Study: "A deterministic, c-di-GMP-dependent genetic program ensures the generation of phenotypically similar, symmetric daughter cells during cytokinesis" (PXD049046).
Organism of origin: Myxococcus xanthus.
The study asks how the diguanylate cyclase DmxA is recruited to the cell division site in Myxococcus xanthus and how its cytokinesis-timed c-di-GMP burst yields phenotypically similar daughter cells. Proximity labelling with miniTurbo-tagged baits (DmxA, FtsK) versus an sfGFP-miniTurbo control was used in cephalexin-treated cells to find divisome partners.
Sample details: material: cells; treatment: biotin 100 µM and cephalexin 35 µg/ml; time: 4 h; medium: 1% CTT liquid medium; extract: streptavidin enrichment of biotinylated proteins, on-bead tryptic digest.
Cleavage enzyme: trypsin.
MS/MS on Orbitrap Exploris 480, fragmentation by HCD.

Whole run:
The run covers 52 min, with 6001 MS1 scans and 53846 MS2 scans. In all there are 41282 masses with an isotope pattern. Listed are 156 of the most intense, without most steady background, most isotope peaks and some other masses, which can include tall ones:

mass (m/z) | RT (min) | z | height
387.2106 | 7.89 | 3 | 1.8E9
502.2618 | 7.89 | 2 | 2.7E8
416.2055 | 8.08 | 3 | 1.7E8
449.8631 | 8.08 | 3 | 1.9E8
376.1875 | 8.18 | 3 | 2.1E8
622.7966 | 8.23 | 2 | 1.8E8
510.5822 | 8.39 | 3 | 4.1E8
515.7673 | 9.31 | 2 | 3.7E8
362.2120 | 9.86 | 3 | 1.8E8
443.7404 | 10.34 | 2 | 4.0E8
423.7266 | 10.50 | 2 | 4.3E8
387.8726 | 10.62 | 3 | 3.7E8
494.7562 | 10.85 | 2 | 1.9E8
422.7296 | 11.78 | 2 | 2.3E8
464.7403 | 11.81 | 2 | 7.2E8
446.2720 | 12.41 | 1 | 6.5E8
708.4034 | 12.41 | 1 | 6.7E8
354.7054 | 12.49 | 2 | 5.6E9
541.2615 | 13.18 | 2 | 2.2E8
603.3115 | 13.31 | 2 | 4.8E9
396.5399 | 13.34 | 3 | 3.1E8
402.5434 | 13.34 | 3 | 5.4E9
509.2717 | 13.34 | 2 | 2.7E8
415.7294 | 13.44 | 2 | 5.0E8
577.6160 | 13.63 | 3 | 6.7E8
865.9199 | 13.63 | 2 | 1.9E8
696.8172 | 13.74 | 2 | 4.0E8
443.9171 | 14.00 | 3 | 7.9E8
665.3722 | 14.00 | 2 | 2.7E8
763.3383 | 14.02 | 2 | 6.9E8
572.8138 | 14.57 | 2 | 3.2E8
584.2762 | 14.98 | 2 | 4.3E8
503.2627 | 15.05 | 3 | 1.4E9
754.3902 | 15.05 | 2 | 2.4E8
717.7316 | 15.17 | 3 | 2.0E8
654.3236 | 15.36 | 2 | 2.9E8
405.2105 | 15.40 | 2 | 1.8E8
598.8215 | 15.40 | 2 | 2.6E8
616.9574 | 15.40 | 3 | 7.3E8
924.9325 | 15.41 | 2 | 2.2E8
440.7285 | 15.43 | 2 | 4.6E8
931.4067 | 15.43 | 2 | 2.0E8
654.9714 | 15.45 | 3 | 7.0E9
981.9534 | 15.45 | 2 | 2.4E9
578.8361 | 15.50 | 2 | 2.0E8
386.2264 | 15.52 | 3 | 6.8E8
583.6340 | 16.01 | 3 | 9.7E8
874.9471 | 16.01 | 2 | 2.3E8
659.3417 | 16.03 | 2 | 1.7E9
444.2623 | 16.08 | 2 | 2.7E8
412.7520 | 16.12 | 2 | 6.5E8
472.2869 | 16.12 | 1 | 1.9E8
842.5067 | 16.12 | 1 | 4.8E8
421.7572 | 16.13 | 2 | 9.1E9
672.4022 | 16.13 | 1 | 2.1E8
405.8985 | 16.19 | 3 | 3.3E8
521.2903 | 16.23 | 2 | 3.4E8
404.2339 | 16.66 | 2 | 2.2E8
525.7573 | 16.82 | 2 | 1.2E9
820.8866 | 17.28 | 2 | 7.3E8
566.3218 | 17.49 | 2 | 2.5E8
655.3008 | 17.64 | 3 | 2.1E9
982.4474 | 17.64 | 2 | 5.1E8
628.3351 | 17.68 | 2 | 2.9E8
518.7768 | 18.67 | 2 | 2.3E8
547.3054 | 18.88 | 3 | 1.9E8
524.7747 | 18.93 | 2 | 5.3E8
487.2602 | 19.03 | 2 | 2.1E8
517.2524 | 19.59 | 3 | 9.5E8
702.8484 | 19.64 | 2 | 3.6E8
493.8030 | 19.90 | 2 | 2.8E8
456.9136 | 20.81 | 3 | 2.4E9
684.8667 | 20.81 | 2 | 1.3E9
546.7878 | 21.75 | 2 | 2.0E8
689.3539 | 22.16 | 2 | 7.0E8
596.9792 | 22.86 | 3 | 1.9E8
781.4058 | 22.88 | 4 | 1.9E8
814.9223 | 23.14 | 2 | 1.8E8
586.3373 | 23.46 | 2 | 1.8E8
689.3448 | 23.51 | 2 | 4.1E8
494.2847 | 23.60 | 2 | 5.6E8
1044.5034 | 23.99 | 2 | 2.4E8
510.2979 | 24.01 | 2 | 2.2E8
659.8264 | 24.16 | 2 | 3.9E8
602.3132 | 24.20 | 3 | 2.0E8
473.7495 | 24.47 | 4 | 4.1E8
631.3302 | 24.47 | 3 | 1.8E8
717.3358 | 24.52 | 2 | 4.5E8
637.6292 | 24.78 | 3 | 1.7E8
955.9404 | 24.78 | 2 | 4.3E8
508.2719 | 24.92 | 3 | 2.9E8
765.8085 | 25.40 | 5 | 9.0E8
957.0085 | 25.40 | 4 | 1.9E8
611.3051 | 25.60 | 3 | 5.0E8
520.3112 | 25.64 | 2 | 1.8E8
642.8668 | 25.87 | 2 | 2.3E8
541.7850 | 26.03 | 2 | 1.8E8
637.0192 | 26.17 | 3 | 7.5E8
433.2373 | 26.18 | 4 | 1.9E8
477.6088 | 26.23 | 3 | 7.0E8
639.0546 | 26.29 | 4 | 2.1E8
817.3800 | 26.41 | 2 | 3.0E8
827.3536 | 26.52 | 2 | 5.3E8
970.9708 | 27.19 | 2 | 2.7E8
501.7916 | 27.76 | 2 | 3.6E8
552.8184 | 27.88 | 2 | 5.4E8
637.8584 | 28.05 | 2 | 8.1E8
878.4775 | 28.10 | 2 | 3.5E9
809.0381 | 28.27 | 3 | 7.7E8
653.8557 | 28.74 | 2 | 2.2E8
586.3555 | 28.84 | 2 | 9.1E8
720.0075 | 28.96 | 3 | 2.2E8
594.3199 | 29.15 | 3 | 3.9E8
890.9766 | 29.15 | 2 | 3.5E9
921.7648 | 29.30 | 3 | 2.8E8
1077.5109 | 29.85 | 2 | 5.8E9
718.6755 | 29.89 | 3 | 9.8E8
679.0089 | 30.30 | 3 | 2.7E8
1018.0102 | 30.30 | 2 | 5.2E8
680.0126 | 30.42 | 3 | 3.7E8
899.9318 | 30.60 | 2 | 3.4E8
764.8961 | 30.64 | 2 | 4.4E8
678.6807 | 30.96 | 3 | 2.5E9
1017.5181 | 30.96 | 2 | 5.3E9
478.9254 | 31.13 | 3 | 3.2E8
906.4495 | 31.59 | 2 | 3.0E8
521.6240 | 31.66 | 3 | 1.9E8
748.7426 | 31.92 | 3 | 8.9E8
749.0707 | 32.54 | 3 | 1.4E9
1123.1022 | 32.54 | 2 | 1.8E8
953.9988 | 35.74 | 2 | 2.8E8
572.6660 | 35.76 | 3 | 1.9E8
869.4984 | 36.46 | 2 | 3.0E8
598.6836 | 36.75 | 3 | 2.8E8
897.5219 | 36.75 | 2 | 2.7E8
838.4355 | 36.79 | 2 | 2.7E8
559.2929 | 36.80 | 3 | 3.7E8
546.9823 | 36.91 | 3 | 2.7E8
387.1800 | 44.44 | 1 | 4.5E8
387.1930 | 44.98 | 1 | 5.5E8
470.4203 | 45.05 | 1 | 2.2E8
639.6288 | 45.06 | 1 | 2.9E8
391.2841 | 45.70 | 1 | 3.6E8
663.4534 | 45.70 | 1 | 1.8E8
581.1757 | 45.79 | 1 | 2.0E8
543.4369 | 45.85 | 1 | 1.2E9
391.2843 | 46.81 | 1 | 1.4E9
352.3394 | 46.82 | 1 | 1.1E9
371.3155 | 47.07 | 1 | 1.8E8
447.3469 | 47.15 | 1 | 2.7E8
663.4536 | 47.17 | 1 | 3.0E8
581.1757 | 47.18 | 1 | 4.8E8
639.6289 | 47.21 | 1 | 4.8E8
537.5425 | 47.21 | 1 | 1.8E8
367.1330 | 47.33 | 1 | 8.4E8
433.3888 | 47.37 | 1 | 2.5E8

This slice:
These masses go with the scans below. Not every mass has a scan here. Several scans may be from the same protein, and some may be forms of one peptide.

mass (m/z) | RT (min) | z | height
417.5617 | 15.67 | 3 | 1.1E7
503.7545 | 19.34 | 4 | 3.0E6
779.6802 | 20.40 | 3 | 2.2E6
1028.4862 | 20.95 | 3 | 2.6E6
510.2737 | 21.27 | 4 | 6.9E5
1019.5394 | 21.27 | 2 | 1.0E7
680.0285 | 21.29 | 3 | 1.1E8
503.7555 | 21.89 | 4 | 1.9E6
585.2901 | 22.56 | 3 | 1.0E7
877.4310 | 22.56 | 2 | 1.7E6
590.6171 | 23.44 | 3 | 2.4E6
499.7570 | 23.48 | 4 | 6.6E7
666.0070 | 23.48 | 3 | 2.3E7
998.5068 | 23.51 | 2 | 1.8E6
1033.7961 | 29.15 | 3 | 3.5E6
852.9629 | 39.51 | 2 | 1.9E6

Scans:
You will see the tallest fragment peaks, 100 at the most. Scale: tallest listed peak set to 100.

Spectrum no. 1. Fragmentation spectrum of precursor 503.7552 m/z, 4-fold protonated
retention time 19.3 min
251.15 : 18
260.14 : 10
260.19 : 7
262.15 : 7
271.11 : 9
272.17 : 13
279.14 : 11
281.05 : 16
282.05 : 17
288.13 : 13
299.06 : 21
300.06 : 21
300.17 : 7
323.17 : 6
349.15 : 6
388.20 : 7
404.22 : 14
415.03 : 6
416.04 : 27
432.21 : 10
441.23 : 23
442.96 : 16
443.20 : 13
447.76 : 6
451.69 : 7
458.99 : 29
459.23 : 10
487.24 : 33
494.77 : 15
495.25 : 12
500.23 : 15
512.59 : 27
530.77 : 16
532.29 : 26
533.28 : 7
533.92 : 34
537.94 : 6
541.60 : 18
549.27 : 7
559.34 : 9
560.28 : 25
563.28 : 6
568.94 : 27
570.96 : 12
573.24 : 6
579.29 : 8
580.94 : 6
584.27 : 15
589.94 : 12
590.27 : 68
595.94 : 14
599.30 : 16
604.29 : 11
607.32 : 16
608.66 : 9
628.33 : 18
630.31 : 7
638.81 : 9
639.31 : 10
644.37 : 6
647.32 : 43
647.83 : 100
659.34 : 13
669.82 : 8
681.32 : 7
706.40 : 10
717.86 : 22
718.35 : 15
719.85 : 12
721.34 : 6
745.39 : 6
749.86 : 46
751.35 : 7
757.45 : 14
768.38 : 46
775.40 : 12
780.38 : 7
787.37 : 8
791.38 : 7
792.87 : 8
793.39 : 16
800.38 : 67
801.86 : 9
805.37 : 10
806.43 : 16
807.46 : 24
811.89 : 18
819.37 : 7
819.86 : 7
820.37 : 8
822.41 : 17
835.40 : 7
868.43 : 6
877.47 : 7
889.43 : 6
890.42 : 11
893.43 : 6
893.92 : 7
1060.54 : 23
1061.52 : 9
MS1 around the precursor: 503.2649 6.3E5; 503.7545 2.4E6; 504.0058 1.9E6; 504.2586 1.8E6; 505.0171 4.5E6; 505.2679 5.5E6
Best match: ILWTGM(ox)PHGLDKDQTQR - 99%
Source protein: Lipoprotein (MXAN_2710, Q1D8U6)
Peak identities: 388.20 y6^2, 404.22 y3, 500.23 y13^3, 530.77 y9^2, 532.29 y4, 533.92 y14^3, 595.94 y15^3, 599.30 y10^2, 638.81 y11-H2O^2, 639.31 y11-NH3^2, 647.32 y5, 647.83 y11^2, 717.86 y13-CH4SO^2, 718.35 b6, 721.34 y12^2, 749.86 y13^2, 768.38 y14-CH4SO^2, 775.40 y6, 791.38 y14-H2O^2, 800.38 y14^2, 890.42 y7, 893.43 y15^2, 1060.54 y9

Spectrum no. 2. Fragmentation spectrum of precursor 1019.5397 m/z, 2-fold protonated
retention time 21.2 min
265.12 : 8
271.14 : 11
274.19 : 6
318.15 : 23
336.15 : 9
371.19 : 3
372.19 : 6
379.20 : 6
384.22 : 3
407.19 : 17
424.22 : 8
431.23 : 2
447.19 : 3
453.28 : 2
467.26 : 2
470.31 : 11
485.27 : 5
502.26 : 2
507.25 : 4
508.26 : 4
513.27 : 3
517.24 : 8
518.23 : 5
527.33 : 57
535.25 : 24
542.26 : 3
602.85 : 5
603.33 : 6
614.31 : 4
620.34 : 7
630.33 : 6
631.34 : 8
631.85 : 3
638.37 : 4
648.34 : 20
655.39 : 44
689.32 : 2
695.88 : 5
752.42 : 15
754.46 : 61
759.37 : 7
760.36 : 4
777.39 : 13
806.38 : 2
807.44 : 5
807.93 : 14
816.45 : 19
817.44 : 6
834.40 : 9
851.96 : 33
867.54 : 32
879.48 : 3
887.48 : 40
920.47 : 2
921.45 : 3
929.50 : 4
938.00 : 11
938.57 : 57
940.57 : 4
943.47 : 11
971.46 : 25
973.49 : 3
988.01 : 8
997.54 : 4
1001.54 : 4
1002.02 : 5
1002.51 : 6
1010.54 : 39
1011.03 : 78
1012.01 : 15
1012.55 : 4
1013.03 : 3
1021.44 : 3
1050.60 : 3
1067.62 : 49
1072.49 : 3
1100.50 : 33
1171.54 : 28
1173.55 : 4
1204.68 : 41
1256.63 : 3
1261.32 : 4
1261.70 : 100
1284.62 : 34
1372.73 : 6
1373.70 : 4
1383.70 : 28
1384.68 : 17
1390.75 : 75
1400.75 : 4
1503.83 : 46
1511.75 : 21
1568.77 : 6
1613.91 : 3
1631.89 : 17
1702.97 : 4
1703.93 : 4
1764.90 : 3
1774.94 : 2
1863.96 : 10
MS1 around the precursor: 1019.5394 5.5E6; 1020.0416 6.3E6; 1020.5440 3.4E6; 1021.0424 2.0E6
Best match: YTAAQLEGHEAIVQGPVVR - 99%
Source protein: Lipoprotein (MXAN_2710, Q1D8U6)
Peak identities: 265.12 b2, 271.14 internal-AAQ, 274.19 y2, 318.15 b3-H2O, 336.15 b3, 371.19 internal-QLE, 372.19 internal-TAAQ, 379.20 a4, 384.22 internal-AAQL, 407.19 b4, 453.28 y4-NH3, 470.31 y4, 517.24 b5-H2O, 527.33 y5, 535.25 b5, 602.85 y11^2, 620.34 a6, 630.33 b6-H2O, 648.34 b6, 655.39 y6, 695.88 y13^2, 752.42 y14^2, 754.46 y7, 759.37 b7-H2O, 777.39 b7, 807.44 y15-H2O^2, 807.93 y15-NH3^2, 816.45 y15^2, 834.40 b8, 851.96 y16^2, 867.54 y8, 887.48 y17^2, 929.50 y18-NH3^2, 938.00 y18^2, 938.57 y9, 943.47 a9, 971.46 b9, 1010.54 parent-H2O^2, 1011.03 parent-NH3^2, 1067.62 y10, 1100.50 b10, 1171.54 b11, 1204.68 y11, 1256.63 a12, 1261.70 y12, 1284.62 b12, 1372.73 y13-H2O, 1383.70 b13, 1390.75 y13, 1503.83 y14, 1511.75 b14, 1568.77 b15, 1631.89 y15, 1764.90 b17, 1863.96 b18

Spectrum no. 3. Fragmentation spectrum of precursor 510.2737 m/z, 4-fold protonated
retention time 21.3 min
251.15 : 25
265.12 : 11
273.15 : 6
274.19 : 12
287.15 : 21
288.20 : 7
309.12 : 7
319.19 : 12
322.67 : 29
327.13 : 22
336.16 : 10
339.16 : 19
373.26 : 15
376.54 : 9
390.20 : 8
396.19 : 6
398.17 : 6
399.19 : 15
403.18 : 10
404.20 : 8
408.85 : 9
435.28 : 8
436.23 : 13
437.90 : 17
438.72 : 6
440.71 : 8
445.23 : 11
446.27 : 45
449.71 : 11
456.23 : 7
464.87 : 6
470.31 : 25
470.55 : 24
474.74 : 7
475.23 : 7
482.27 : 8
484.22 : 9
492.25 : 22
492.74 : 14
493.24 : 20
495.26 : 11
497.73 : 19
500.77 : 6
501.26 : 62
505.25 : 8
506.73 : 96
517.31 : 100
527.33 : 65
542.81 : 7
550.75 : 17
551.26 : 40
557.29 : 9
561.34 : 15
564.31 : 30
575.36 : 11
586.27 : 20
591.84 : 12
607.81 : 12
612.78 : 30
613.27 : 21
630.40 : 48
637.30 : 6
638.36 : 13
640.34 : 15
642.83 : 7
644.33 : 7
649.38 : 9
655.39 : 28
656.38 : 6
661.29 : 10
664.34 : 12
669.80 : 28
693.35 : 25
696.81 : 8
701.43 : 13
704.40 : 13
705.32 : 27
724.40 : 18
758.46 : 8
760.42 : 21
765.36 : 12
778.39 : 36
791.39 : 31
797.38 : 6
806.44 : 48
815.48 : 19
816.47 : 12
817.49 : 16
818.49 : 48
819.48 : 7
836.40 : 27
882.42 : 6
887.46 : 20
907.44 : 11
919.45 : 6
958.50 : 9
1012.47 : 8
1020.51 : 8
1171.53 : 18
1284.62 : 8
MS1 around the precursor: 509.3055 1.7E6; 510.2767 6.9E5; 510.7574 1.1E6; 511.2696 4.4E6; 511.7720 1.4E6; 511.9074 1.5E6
The same neutral mass as scan 2, in a different charge state and at about the same time. Shared peaks include scan 2's b2, b3, b11, b12, y2, y4, y5 and y6.
Best match: YTAAQLEGHEAIVQGPVVR - 90%
Source protein: Lipoprotein (MXAN_2710, Q1D8U6)
Peak identities: 265.12 b2, 274.19 y2, 336.16 b3, 373.26 y3, 470.31 y4, 527.33 y5, 550.75 b10^2, 586.27 b11^2, 638.36 y6-NH3, 642.83 b12^2, 655.39 y6, 1171.53 b11, 1284.62 b12
Probably mixed in: HVAHQAYYSLVSR (3+), giving 445.23 b4, 561.34 y5, 724.40 y6, 887.46 y7, 958.50 y8

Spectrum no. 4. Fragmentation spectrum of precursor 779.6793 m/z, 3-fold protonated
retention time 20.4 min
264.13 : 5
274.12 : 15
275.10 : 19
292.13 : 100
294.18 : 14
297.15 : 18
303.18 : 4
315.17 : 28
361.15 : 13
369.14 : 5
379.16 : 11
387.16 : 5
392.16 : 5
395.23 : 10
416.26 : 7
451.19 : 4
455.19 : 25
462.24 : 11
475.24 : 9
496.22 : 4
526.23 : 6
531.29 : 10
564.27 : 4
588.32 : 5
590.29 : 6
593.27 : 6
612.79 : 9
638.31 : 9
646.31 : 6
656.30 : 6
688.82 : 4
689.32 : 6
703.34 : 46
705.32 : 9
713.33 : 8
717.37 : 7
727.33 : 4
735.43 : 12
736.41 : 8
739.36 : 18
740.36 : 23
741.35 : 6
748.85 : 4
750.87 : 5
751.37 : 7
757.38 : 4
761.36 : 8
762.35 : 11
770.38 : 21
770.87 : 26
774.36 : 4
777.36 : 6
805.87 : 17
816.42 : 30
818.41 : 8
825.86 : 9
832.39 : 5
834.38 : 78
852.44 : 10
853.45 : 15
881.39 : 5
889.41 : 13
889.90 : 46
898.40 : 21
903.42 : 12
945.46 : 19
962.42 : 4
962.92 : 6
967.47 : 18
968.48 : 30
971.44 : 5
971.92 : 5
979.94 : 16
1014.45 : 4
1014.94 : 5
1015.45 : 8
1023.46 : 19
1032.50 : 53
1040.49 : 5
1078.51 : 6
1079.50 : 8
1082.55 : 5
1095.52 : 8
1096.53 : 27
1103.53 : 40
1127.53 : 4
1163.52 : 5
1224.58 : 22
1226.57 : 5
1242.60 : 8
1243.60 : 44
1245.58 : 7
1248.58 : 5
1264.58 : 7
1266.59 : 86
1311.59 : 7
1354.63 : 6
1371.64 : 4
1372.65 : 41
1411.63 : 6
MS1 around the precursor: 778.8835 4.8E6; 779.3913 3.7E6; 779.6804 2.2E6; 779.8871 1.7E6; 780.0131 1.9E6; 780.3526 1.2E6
Best match: GSFSYQGGGANSPSHADEIWNR - 99%
Source protein: LysM domain protein (MXAN_0563, Q1DEU1)
Peak identities: 264.13 a3, 274.12 b3-H2O, 292.13 b3, 361.15 b4-H2O, 379.16 b4, 475.24 y3, 526.23 internal-FSYQ, 564.27 y9^2, 588.32 y4, 612.79 y10^2, 656.30 y11^2, 713.33 y12^2, 717.37 y5, 748.85 y13^2, 777.36 y14^2, 805.87 y15^2, 825.86 y16-NH3^2, 832.39 y6, 834.38 y16^2, 889.41 y17-H2O^2, 889.90 y17-NH3^2, 898.40 y17^2, 903.42 y7, 971.44 y18-NH3^2, 979.94 y18^2, 1014.45 y19-H2O^2, 1014.94 y19-NH3^2, 1023.46 y19^2, 1040.49 y8, 1127.53 y9, 1224.58 y10, 1311.59 y11
Probably mixed in: GKEFQDITNETFK (2+), giving 294.18 y2, 315.17 b3, 395.23 y3, 462.24 b4, 590.29 b5, 638.31 y5, 705.32 b6, 739.36 y6, 818.41 b7, 852.44 y7, 967.47 y8, 1242.60 y10, 1371.64 y11

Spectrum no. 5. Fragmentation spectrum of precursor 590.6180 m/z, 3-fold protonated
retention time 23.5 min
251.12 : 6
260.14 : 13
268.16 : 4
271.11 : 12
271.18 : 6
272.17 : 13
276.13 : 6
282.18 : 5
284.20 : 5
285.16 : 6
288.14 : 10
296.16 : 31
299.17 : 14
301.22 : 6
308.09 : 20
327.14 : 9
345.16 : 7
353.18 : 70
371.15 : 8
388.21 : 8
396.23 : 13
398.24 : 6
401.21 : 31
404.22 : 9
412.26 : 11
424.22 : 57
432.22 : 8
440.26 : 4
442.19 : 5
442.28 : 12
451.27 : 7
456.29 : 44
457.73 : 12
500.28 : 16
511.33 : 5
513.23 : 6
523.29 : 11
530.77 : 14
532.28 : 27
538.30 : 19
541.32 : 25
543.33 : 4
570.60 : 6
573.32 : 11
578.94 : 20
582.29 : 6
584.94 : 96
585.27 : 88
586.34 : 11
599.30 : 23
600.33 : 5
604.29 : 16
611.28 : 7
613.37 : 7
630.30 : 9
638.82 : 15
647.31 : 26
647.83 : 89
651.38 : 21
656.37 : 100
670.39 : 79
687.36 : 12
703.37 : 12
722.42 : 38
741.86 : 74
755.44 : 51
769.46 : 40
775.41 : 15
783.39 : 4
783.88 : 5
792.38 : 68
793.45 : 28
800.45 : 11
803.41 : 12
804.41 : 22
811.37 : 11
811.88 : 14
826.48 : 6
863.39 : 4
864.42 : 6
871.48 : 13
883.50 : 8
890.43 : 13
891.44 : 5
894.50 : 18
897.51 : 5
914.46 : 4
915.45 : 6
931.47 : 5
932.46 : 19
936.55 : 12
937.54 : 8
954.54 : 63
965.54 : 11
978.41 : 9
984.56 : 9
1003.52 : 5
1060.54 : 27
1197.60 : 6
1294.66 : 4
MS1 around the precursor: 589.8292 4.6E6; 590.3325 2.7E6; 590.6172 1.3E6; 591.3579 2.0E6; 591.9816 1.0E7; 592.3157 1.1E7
Compared with scan 1, this peptide measures about 242.16 Da lighter. The peaks in common include scan 1's y5, y6, y6^2, y7, y9, y9^2, y10^2 and y11^2.
Best match: WTGMPHGLDKDQTQR - 99%
Source protein: Lipoprotein (MXAN_2710, Q1D8U6)
Peak identities: 260.14 a2, 288.14 b2, 327.14 b3-H2O, 345.16 b3, 388.21 y6^2, 404.22 y3, 530.77 y9^2, 532.28 y4, 584.94 parent-NH3^3, 599.30 y10^2, 611.28 b11-NH3^2, 638.82 y11-H2O^2, 647.31 y5, 647.83 y11^2, 741.86 y13^2, 775.41 y6, 792.38 y14^2, 890.43 y7, 1003.52 y8, 1060.54 y9, 1197.60 y10, 1294.66 y11

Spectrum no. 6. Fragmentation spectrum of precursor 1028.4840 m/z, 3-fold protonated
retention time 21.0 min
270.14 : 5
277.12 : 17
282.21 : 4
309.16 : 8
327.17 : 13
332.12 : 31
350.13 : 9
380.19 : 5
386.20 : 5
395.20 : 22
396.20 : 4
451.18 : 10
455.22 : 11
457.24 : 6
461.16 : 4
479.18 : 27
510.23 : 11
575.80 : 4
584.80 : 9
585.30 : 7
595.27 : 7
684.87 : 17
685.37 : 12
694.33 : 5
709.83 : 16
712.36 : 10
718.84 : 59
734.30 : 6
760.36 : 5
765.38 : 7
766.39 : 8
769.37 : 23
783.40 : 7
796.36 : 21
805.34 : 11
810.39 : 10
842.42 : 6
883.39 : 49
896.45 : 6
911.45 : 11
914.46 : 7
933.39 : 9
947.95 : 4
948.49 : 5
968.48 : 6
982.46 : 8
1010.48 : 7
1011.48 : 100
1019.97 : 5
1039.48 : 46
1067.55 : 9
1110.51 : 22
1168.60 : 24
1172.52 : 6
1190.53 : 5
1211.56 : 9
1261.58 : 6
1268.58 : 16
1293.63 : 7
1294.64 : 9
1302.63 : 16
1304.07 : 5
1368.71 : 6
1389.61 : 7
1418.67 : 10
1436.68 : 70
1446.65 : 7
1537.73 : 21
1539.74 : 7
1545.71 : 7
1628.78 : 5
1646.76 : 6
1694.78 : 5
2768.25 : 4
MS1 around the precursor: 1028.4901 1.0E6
Best match: DSFEPGTAQGTVAQGVTPAGTAGVSGTQN(deam)GYR picked at isotope +1 - 90%
Source protein: LysM domain protein (MXAN_0563, Q1DEU1)
Peak identities: 270.14 internal-TPA, 277.12 internal-FE, 327.17 internal-PGTA, 332.12 b3-H2O, 350.13 b3, 386.20 internal-QGTV, 395.20 y3, 451.18 a4, 455.22 internal-PGTAQ, 461.16 b4-H2O, 479.18 b4, 510.23 y4, 709.83 y15-H2O^2, 718.84 y15^2, 734.30 b7, 760.36 y16-H2O^2, 769.37 y16^2, 796.36 y7, 805.34 b8, 810.39 y17-NH3^2, 883.39 y8, 911.45 y19^2, 933.39 b9, 982.46 y9, 1039.48 y10, 1110.51 y11, 1172.52 b12-H2O, 1190.53 b12, 1211.56 y12, 1261.58 b13, 1268.58 y13, 1293.63 y28-H2O^2, 1302.63 y28^2, 1389.61 b14, 1418.67 y15-H2O, 1436.68 y15, 1446.65 b15, 1537.73 y16, 1545.71 b16, 1628.78 b17-H2O, 1646.76 b17

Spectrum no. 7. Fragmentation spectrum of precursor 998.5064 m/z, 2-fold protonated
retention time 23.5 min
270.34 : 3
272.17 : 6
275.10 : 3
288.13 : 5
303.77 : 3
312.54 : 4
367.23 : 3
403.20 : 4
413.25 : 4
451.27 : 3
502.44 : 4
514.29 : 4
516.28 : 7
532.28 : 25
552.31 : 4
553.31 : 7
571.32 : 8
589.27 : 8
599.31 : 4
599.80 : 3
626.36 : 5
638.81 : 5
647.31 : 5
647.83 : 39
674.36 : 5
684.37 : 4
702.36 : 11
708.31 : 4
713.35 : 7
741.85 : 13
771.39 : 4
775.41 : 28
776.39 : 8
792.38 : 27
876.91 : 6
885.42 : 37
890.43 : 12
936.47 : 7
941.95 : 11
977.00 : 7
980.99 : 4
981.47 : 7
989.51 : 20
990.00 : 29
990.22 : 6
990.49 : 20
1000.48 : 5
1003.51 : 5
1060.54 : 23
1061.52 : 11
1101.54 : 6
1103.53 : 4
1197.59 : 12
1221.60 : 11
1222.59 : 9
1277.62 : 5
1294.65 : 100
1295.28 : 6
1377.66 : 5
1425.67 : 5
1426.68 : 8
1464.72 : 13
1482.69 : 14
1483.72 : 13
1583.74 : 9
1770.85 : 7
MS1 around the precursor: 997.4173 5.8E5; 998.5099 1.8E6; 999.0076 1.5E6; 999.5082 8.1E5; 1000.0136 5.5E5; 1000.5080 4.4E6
Against scan 1, the neutral mass is about 15.99 Da lighter. Recurring here: that scan's y4, y5, y6, y7, y9, y10^2 and y11^2. Shifted by that mass, divided by the ion's charge: scan 1's b6 to 702.36, y12^2 to 713.35, y13^2 to 741.85, y14^2 to 792.38, y15^2 to 885.42.
Best match: ILWTGMPHGLDKDQTQR - 99%
Source protein: Lipoprotein (MXAN_2710, Q1D8U6)
Peak identities: 288.13 internal-WT, 413.25 b3, 532.28 y4, 553.31 b5-H2O, 571.32 b5, 599.31 y10^2, 638.81 y11-H2O^2, 647.31 y5, 647.83 y11^2, 674.36 a6, 702.36 b6, 713.35 y12^2, 741.85 y13^2, 775.41 y6, 792.38 y14^2, 876.91 y15-NH3^2, 885.42 y15^2, 890.43 y7, 936.47 b8, 941.95 y16^2, 989.51 parent-H2O^2, 990.00 parent-NH3^2, 1003.51 y8, 1060.54 y9, 1197.59 y10, 1221.60 b11, 1277.62 y11-NH3, 1294.65 y11, 1425.67 y12, 1426.68 y12+i, 1464.72 b13, 1482.69 y13, 1583.74 y14

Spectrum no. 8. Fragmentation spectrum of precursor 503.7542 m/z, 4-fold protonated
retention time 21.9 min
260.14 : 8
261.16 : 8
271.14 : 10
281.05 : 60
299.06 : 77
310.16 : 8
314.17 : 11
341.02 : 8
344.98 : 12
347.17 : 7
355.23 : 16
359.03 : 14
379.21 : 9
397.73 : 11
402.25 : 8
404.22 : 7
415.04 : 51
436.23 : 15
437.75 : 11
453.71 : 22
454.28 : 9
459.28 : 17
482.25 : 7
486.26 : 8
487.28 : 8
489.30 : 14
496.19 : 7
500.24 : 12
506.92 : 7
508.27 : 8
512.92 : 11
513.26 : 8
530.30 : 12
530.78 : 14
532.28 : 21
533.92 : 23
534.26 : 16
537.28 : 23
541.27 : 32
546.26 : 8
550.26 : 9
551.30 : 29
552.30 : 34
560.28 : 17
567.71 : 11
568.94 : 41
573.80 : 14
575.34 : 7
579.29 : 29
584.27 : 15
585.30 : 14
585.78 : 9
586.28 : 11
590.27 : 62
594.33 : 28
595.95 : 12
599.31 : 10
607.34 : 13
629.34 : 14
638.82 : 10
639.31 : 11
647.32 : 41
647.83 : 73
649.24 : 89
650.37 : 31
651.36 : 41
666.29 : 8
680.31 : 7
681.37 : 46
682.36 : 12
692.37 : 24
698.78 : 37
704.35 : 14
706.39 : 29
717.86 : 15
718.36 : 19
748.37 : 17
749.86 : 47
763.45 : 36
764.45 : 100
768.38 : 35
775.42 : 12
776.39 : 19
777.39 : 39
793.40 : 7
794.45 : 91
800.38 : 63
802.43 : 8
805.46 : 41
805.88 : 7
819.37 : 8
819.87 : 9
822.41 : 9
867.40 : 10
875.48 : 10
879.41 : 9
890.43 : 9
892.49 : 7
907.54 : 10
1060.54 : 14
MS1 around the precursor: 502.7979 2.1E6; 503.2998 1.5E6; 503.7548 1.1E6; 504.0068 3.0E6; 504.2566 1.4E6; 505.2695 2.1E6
The same precursor as scan 1, but 3 min later. Shared peaks include scan 1's y9^2, y10^2, y11^2, y13^2, y13^3, y14^2, y14^3 and y15^3.
Best match: ILWTGM(ox)PHGLDKDQTQR - 99%
Source protein: Lipoprotein (MXAN_2710, Q1D8U6)
Peak identities: 379.21 y6-H2O^2, 404.22 y3, 500.24 y13^3, 530.78 y9^2, 532.28 y4, 533.92 y14^3, 595.95 y15^3, 599.31 y10^2, 638.82 y11-H2O^2, 639.31 y11-NH3^2, 647.32 y5, 647.83 y11^2, 717.86 y13-CH4SO^2, 718.36 b6, 749.86 y13^2, 768.38 y14-CH4SO^2, 775.42 y6, 800.38 y14^2, 890.43 y7, 1060.54 y9
Probably mixed in: LQLVGVGYR (2+), giving 355.23 b3, 551.30 y5, 650.37 y6, 763.45 y7

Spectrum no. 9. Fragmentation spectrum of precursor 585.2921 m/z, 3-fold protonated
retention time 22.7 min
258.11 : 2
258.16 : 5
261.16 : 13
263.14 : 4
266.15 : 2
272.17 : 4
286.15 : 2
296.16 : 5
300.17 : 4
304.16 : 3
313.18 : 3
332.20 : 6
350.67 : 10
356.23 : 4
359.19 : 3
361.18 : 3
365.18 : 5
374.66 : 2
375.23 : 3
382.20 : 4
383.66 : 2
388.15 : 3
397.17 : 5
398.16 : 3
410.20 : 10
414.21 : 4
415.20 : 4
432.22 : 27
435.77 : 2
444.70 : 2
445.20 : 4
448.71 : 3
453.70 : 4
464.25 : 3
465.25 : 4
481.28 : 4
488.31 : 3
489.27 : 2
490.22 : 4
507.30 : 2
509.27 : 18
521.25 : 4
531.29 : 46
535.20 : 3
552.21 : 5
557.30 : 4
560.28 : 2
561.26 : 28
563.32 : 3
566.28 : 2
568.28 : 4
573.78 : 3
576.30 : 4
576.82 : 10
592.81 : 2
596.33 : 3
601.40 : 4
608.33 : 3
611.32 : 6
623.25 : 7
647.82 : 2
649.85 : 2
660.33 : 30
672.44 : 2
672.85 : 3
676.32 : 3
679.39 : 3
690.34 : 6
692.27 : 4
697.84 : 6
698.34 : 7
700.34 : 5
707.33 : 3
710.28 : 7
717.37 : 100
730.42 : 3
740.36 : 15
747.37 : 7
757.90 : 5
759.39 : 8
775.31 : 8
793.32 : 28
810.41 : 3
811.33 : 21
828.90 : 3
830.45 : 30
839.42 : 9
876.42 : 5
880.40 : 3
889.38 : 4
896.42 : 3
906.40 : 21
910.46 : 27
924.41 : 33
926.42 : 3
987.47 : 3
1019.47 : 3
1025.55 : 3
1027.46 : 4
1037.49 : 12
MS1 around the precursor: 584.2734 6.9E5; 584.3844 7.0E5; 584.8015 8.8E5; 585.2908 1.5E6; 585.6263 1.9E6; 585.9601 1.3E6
Best match: NGQHDASTLIWVQER - 99%
Source protein: Lipoprotein (MXAN_2710, Q1D8U6)
Peak identities: 258.11 internal-QE, 266.15 y4^2, 272.17 internal-IW-CO, 286.15 y2-H2O, 300.17 internal-IW, 304.16 y2, 350.67 y5-NH3^2, 359.19 y5^2, 397.17 b8-H2O^2, 414.21 y3-H2O, 415.20 y3-NH3, 432.22 y3, 453.70 b9-H2O^2, 531.29 y4, 552.21 b5, 557.30 y9-H2O^2, 623.25 b6, 692.27 b7-H2O, 700.34 y5-NH3, 710.28 b7, 717.37 y5, 793.32 b8-H2O, 811.33 b8, 830.45 y6, 896.42 a9, 906.40 b9-H2O, 924.41 b9, 1037.49 b10

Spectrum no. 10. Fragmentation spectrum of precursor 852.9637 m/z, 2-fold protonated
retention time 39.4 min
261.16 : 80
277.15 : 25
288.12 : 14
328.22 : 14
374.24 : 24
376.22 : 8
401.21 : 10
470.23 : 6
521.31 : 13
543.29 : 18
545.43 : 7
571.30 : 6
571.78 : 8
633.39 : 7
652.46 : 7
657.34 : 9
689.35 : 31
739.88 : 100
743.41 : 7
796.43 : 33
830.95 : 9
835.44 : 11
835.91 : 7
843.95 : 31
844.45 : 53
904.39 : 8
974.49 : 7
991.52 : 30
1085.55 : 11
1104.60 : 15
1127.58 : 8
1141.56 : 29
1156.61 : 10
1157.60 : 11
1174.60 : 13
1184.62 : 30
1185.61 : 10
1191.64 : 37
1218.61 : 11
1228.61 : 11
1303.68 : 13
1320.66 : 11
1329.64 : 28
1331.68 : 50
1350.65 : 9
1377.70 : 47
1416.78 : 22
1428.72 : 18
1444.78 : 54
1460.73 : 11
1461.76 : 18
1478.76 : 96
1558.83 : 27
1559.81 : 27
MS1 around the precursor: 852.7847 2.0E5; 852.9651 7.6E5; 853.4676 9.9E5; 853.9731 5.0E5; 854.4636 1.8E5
Best match: no confident match

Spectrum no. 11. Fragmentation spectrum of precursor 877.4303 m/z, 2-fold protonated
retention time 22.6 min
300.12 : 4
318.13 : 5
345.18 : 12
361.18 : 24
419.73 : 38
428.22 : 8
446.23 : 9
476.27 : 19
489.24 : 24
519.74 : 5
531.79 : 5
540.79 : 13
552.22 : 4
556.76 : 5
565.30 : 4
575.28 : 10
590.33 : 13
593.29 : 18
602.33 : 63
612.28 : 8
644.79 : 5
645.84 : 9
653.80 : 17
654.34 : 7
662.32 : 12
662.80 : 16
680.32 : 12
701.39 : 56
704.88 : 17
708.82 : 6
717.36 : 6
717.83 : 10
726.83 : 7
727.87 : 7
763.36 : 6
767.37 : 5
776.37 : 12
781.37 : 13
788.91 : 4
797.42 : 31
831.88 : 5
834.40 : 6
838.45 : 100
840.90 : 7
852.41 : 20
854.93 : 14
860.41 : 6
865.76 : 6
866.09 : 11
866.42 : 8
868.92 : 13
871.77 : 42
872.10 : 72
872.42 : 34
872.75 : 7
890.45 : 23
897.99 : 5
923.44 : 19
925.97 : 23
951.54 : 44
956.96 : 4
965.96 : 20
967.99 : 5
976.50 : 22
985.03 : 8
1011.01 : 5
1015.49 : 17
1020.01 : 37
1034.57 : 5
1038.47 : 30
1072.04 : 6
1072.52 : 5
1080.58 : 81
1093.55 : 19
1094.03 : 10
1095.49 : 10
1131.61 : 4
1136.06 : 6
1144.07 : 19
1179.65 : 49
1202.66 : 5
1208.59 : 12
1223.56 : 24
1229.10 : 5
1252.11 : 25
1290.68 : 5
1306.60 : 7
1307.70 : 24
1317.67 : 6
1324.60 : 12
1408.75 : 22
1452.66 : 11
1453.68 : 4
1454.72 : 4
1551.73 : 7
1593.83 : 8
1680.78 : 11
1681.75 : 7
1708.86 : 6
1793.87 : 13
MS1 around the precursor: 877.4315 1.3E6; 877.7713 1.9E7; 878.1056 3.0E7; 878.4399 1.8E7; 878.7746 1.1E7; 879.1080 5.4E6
Best match: NGQHDASTLIWVQER - 90%
Source protein: Lipoprotein (MXAN_2710, Q1D8U6)
Peak identities: 552.22 b5, 612.28 b11^2, 717.36 y5, 727.87 y12^2, 781.37 b14-H2O^2, 868.92 parent-NH3^2, 1131.61 y9, 1202.66 y10, 1223.56 b11, 1317.67 y11, 1454.72 y12
Probably mixed in: KSETFSTAADGQTQVEIHVLQGER (3+), giving 345.18 b3, 361.18 y3, 489.24 y4, 593.29 b5, 602.33 y5, 680.32 b6, 701.39 y6, 838.45 y7, 852.41 b8, 923.44 b9, 951.54 y8, 1038.47 b10, 1080.58 y9, 1095.49 b11, 1179.65 y10, 1307.70 y11, 1324.60 b13, 1408.75 y12, 1452.66 b14, 1593.83 y14

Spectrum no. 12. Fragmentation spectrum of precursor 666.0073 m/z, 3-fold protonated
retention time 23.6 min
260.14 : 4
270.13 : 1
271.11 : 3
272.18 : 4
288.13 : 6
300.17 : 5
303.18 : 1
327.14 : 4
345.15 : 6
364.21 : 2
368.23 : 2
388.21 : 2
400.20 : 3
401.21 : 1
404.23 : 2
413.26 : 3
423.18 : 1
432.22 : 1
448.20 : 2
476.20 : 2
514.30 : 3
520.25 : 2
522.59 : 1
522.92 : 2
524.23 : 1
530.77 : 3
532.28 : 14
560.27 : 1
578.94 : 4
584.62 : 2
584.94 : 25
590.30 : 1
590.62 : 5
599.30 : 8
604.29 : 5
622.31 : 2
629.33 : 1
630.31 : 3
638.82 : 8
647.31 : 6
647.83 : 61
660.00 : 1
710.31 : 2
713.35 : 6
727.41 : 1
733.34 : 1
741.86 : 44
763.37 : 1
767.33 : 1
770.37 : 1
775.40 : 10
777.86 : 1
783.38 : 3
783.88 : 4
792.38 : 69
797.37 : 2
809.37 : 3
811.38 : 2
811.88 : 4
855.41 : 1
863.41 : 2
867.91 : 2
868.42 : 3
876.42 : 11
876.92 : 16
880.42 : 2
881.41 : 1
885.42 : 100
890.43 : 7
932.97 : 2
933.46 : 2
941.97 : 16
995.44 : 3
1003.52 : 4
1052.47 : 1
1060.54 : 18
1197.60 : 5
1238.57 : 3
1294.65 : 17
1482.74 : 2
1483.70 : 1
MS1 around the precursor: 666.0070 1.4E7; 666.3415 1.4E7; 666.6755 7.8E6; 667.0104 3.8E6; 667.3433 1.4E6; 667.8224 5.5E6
The same neutral mass as scan 7, in a different charge state and at about the same time. Recurring here: scan 7's y10^2, y11, y11^2, y12^2, y13^2, y14^2, y15^2 and y16^2.
Best match: ILWTGMPHGLDKDQTQR - 99%
Source protein: Lipoprotein (MXAN_2710, Q1D8U6)
Peak identities: 260.14 internal-WT-CO, 270.13 internal-WT-H2O, 272.18 internal-LW-CO, 288.13 internal-WT, 300.17 internal-LW, 303.18 y2, 327.14 internal-WTG-H2O, 345.15 internal-WTG, 388.21 y6^2, 404.23 y3, 413.26 b3, 423.18 internal-GMPH, 476.20 internal-WTGM, 514.30 b4, 520.25 internal-PHGLD, 530.77 y9^2, 532.28 y4, 590.30 y10-H2O^2, 590.62 y15^3, 599.30 y10^2, 638.82 y11-H2O^2, 647.31 y5, 647.83 y11^2, 660.00 parent-H2O^3, 713.35 y12^2, 733.34 y13-NH3^2, 741.86 y13^2, 775.40 y6, 783.38 y14-H2O^2, 783.88 y14-NH3^2, 792.38 y14^2, 876.42 y15-H2O^2, 876.92 y15-NH3^2, 885.42 y15^2, 890.43 y7, 933.46 y16-NH3^2, 941.97 y16^2, 1003.52 y8, 1060.54 y9, 1197.60 y10, 1294.65 y11

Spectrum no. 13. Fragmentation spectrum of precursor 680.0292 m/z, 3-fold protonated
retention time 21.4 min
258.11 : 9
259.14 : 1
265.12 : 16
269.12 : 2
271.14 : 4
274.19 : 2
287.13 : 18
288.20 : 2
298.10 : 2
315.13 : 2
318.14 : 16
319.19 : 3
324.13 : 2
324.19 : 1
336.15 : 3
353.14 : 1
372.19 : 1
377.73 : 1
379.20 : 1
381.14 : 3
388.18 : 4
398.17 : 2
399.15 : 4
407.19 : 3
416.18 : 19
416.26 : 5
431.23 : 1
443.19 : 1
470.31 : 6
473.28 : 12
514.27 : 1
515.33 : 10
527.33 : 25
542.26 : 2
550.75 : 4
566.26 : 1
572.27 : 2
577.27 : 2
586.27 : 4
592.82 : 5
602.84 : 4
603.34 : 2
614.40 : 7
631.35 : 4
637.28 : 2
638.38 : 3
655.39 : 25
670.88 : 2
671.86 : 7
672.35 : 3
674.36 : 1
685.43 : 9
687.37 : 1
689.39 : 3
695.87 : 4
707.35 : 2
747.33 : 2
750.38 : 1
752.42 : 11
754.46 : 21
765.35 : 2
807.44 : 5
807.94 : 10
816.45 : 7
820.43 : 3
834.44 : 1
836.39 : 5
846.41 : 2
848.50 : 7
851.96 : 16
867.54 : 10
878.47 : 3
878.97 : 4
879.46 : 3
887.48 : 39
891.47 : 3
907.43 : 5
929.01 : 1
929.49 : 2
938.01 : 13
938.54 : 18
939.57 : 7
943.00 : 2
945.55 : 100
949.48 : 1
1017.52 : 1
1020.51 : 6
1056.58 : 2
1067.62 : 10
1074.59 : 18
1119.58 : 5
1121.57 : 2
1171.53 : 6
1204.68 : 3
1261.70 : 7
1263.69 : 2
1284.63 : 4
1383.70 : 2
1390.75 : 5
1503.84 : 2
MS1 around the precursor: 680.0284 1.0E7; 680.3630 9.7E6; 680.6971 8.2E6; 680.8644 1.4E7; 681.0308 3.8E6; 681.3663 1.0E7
Same neutral mass as scan 3, at another charge and at about the same time. Recurring here: scan 3's b10^2, b11, b11^2, b12, y2, y4, y5 and y6.
Best match: YTAAQLEGHEAIVQGPVVR - 99%
Source protein: Lipoprotein (MXAN_2710, Q1D8U6)
Peak identities: 265.12 b2, 271.14 internal-AAQ, 274.19 y2, 318.14 b3-H2O, 324.13 internal-EGH, 336.15 b3, 372.19 internal-TAAQ, 377.73 y7^2, 379.20 a4, 407.19 b4, 470.31 y4, 527.33 y5, 550.75 b10^2, 577.27 b11-H2O^2, 586.27 b11^2, 602.84 y11^2, 631.35 y12^2, 655.39 y6, 687.37 y13-NH3^2, 695.87 y13^2, 752.42 y14^2, 754.46 y7, 807.44 y15-H2O^2, 807.94 y15-NH3^2, 816.45 y15^2, 851.96 y16^2, 867.54 y8, 878.47 y17-H2O^2, 878.97 y17-NH3^2, 887.48 y17^2, 929.01 y18-H2O^2, 929.49 y18-NH3^2, 938.01 y18^2, 1067.62 y10, 1171.53 b11, 1204.68 y11, 1261.70 y12, 1284.63 b12, 1383.70 b13, 1390.75 y13, 1503.84 y14
Probably mixed in: TGQEPYAVVQLR (2+), giving 287.13 b3, 288.20 y2, 416.18 b4, 416.26 y3, 515.33 y4, 685.43 y6, 747.33 b7, 848.50 y7, 945.55 y8, 1074.59 y9

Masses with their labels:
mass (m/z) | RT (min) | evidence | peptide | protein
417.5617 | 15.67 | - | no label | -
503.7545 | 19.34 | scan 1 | ILWTGM(ox)PHGLDKDQTQR | Lipoprotein (Q1D8U6)
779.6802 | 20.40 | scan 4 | GSFSYQGGGANSPSHADEIWNR | LysM domain protein (Q1DEU1)
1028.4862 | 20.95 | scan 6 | DSFEPGTAQGTVAQGVTPAGTAGVSGTQN(deam)GYR picked at isotope +1 | LysM domain protein (Q1DEU1)
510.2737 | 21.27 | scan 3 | YTAAQLEGHEAIVQGPVVR | Lipoprotein (Q1D8U6)
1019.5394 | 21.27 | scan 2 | YTAAQLEGHEAIVQGPVVR | Lipoprotein (Q1D8U6)
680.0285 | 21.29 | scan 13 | YTAAQLEGHEAIVQGPVVR | Lipoprotein (Q1D8U6)
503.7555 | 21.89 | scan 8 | ILWTGM(ox)PHGLDKDQTQR | Lipoprotein (Q1D8U6)
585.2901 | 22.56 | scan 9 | NGQHDASTLIWVQER | Lipoprotein (Q1D8U6)
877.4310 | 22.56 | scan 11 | NGQHDASTLIWVQER | Lipoprotein (Q1D8U6)
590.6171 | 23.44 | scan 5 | WTGMPHGLDKDQTQR | Lipoprotein (Q1D8U6)
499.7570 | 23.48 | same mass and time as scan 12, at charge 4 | ILWTGMPHGLDKDQTQR | Lipoprotein (Q1D8U6)
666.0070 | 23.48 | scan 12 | ILWTGMPHGLDKDQTQR | Lipoprotein (Q1D8U6)
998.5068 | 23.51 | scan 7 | ILWTGMPHGLDKDQTQR | Lipoprotein (Q1D8U6)
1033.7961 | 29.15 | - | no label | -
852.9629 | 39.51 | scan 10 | no label | -

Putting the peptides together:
- Scans 1, 2, 3, 5, 7, 8, 9, 11, 12 and 13: 4 peptides of Lipoprotein (MXAN_2710, Q1D8U6). These scans cover residues 375-406 and 509-527 of its 531 residues.
- Scans 4 and 6: 2 peptides of LysM domain protein (MXAN_0563, Q1DEU1). These scans cover residues 79-110 and 161-182 of its 539 residues.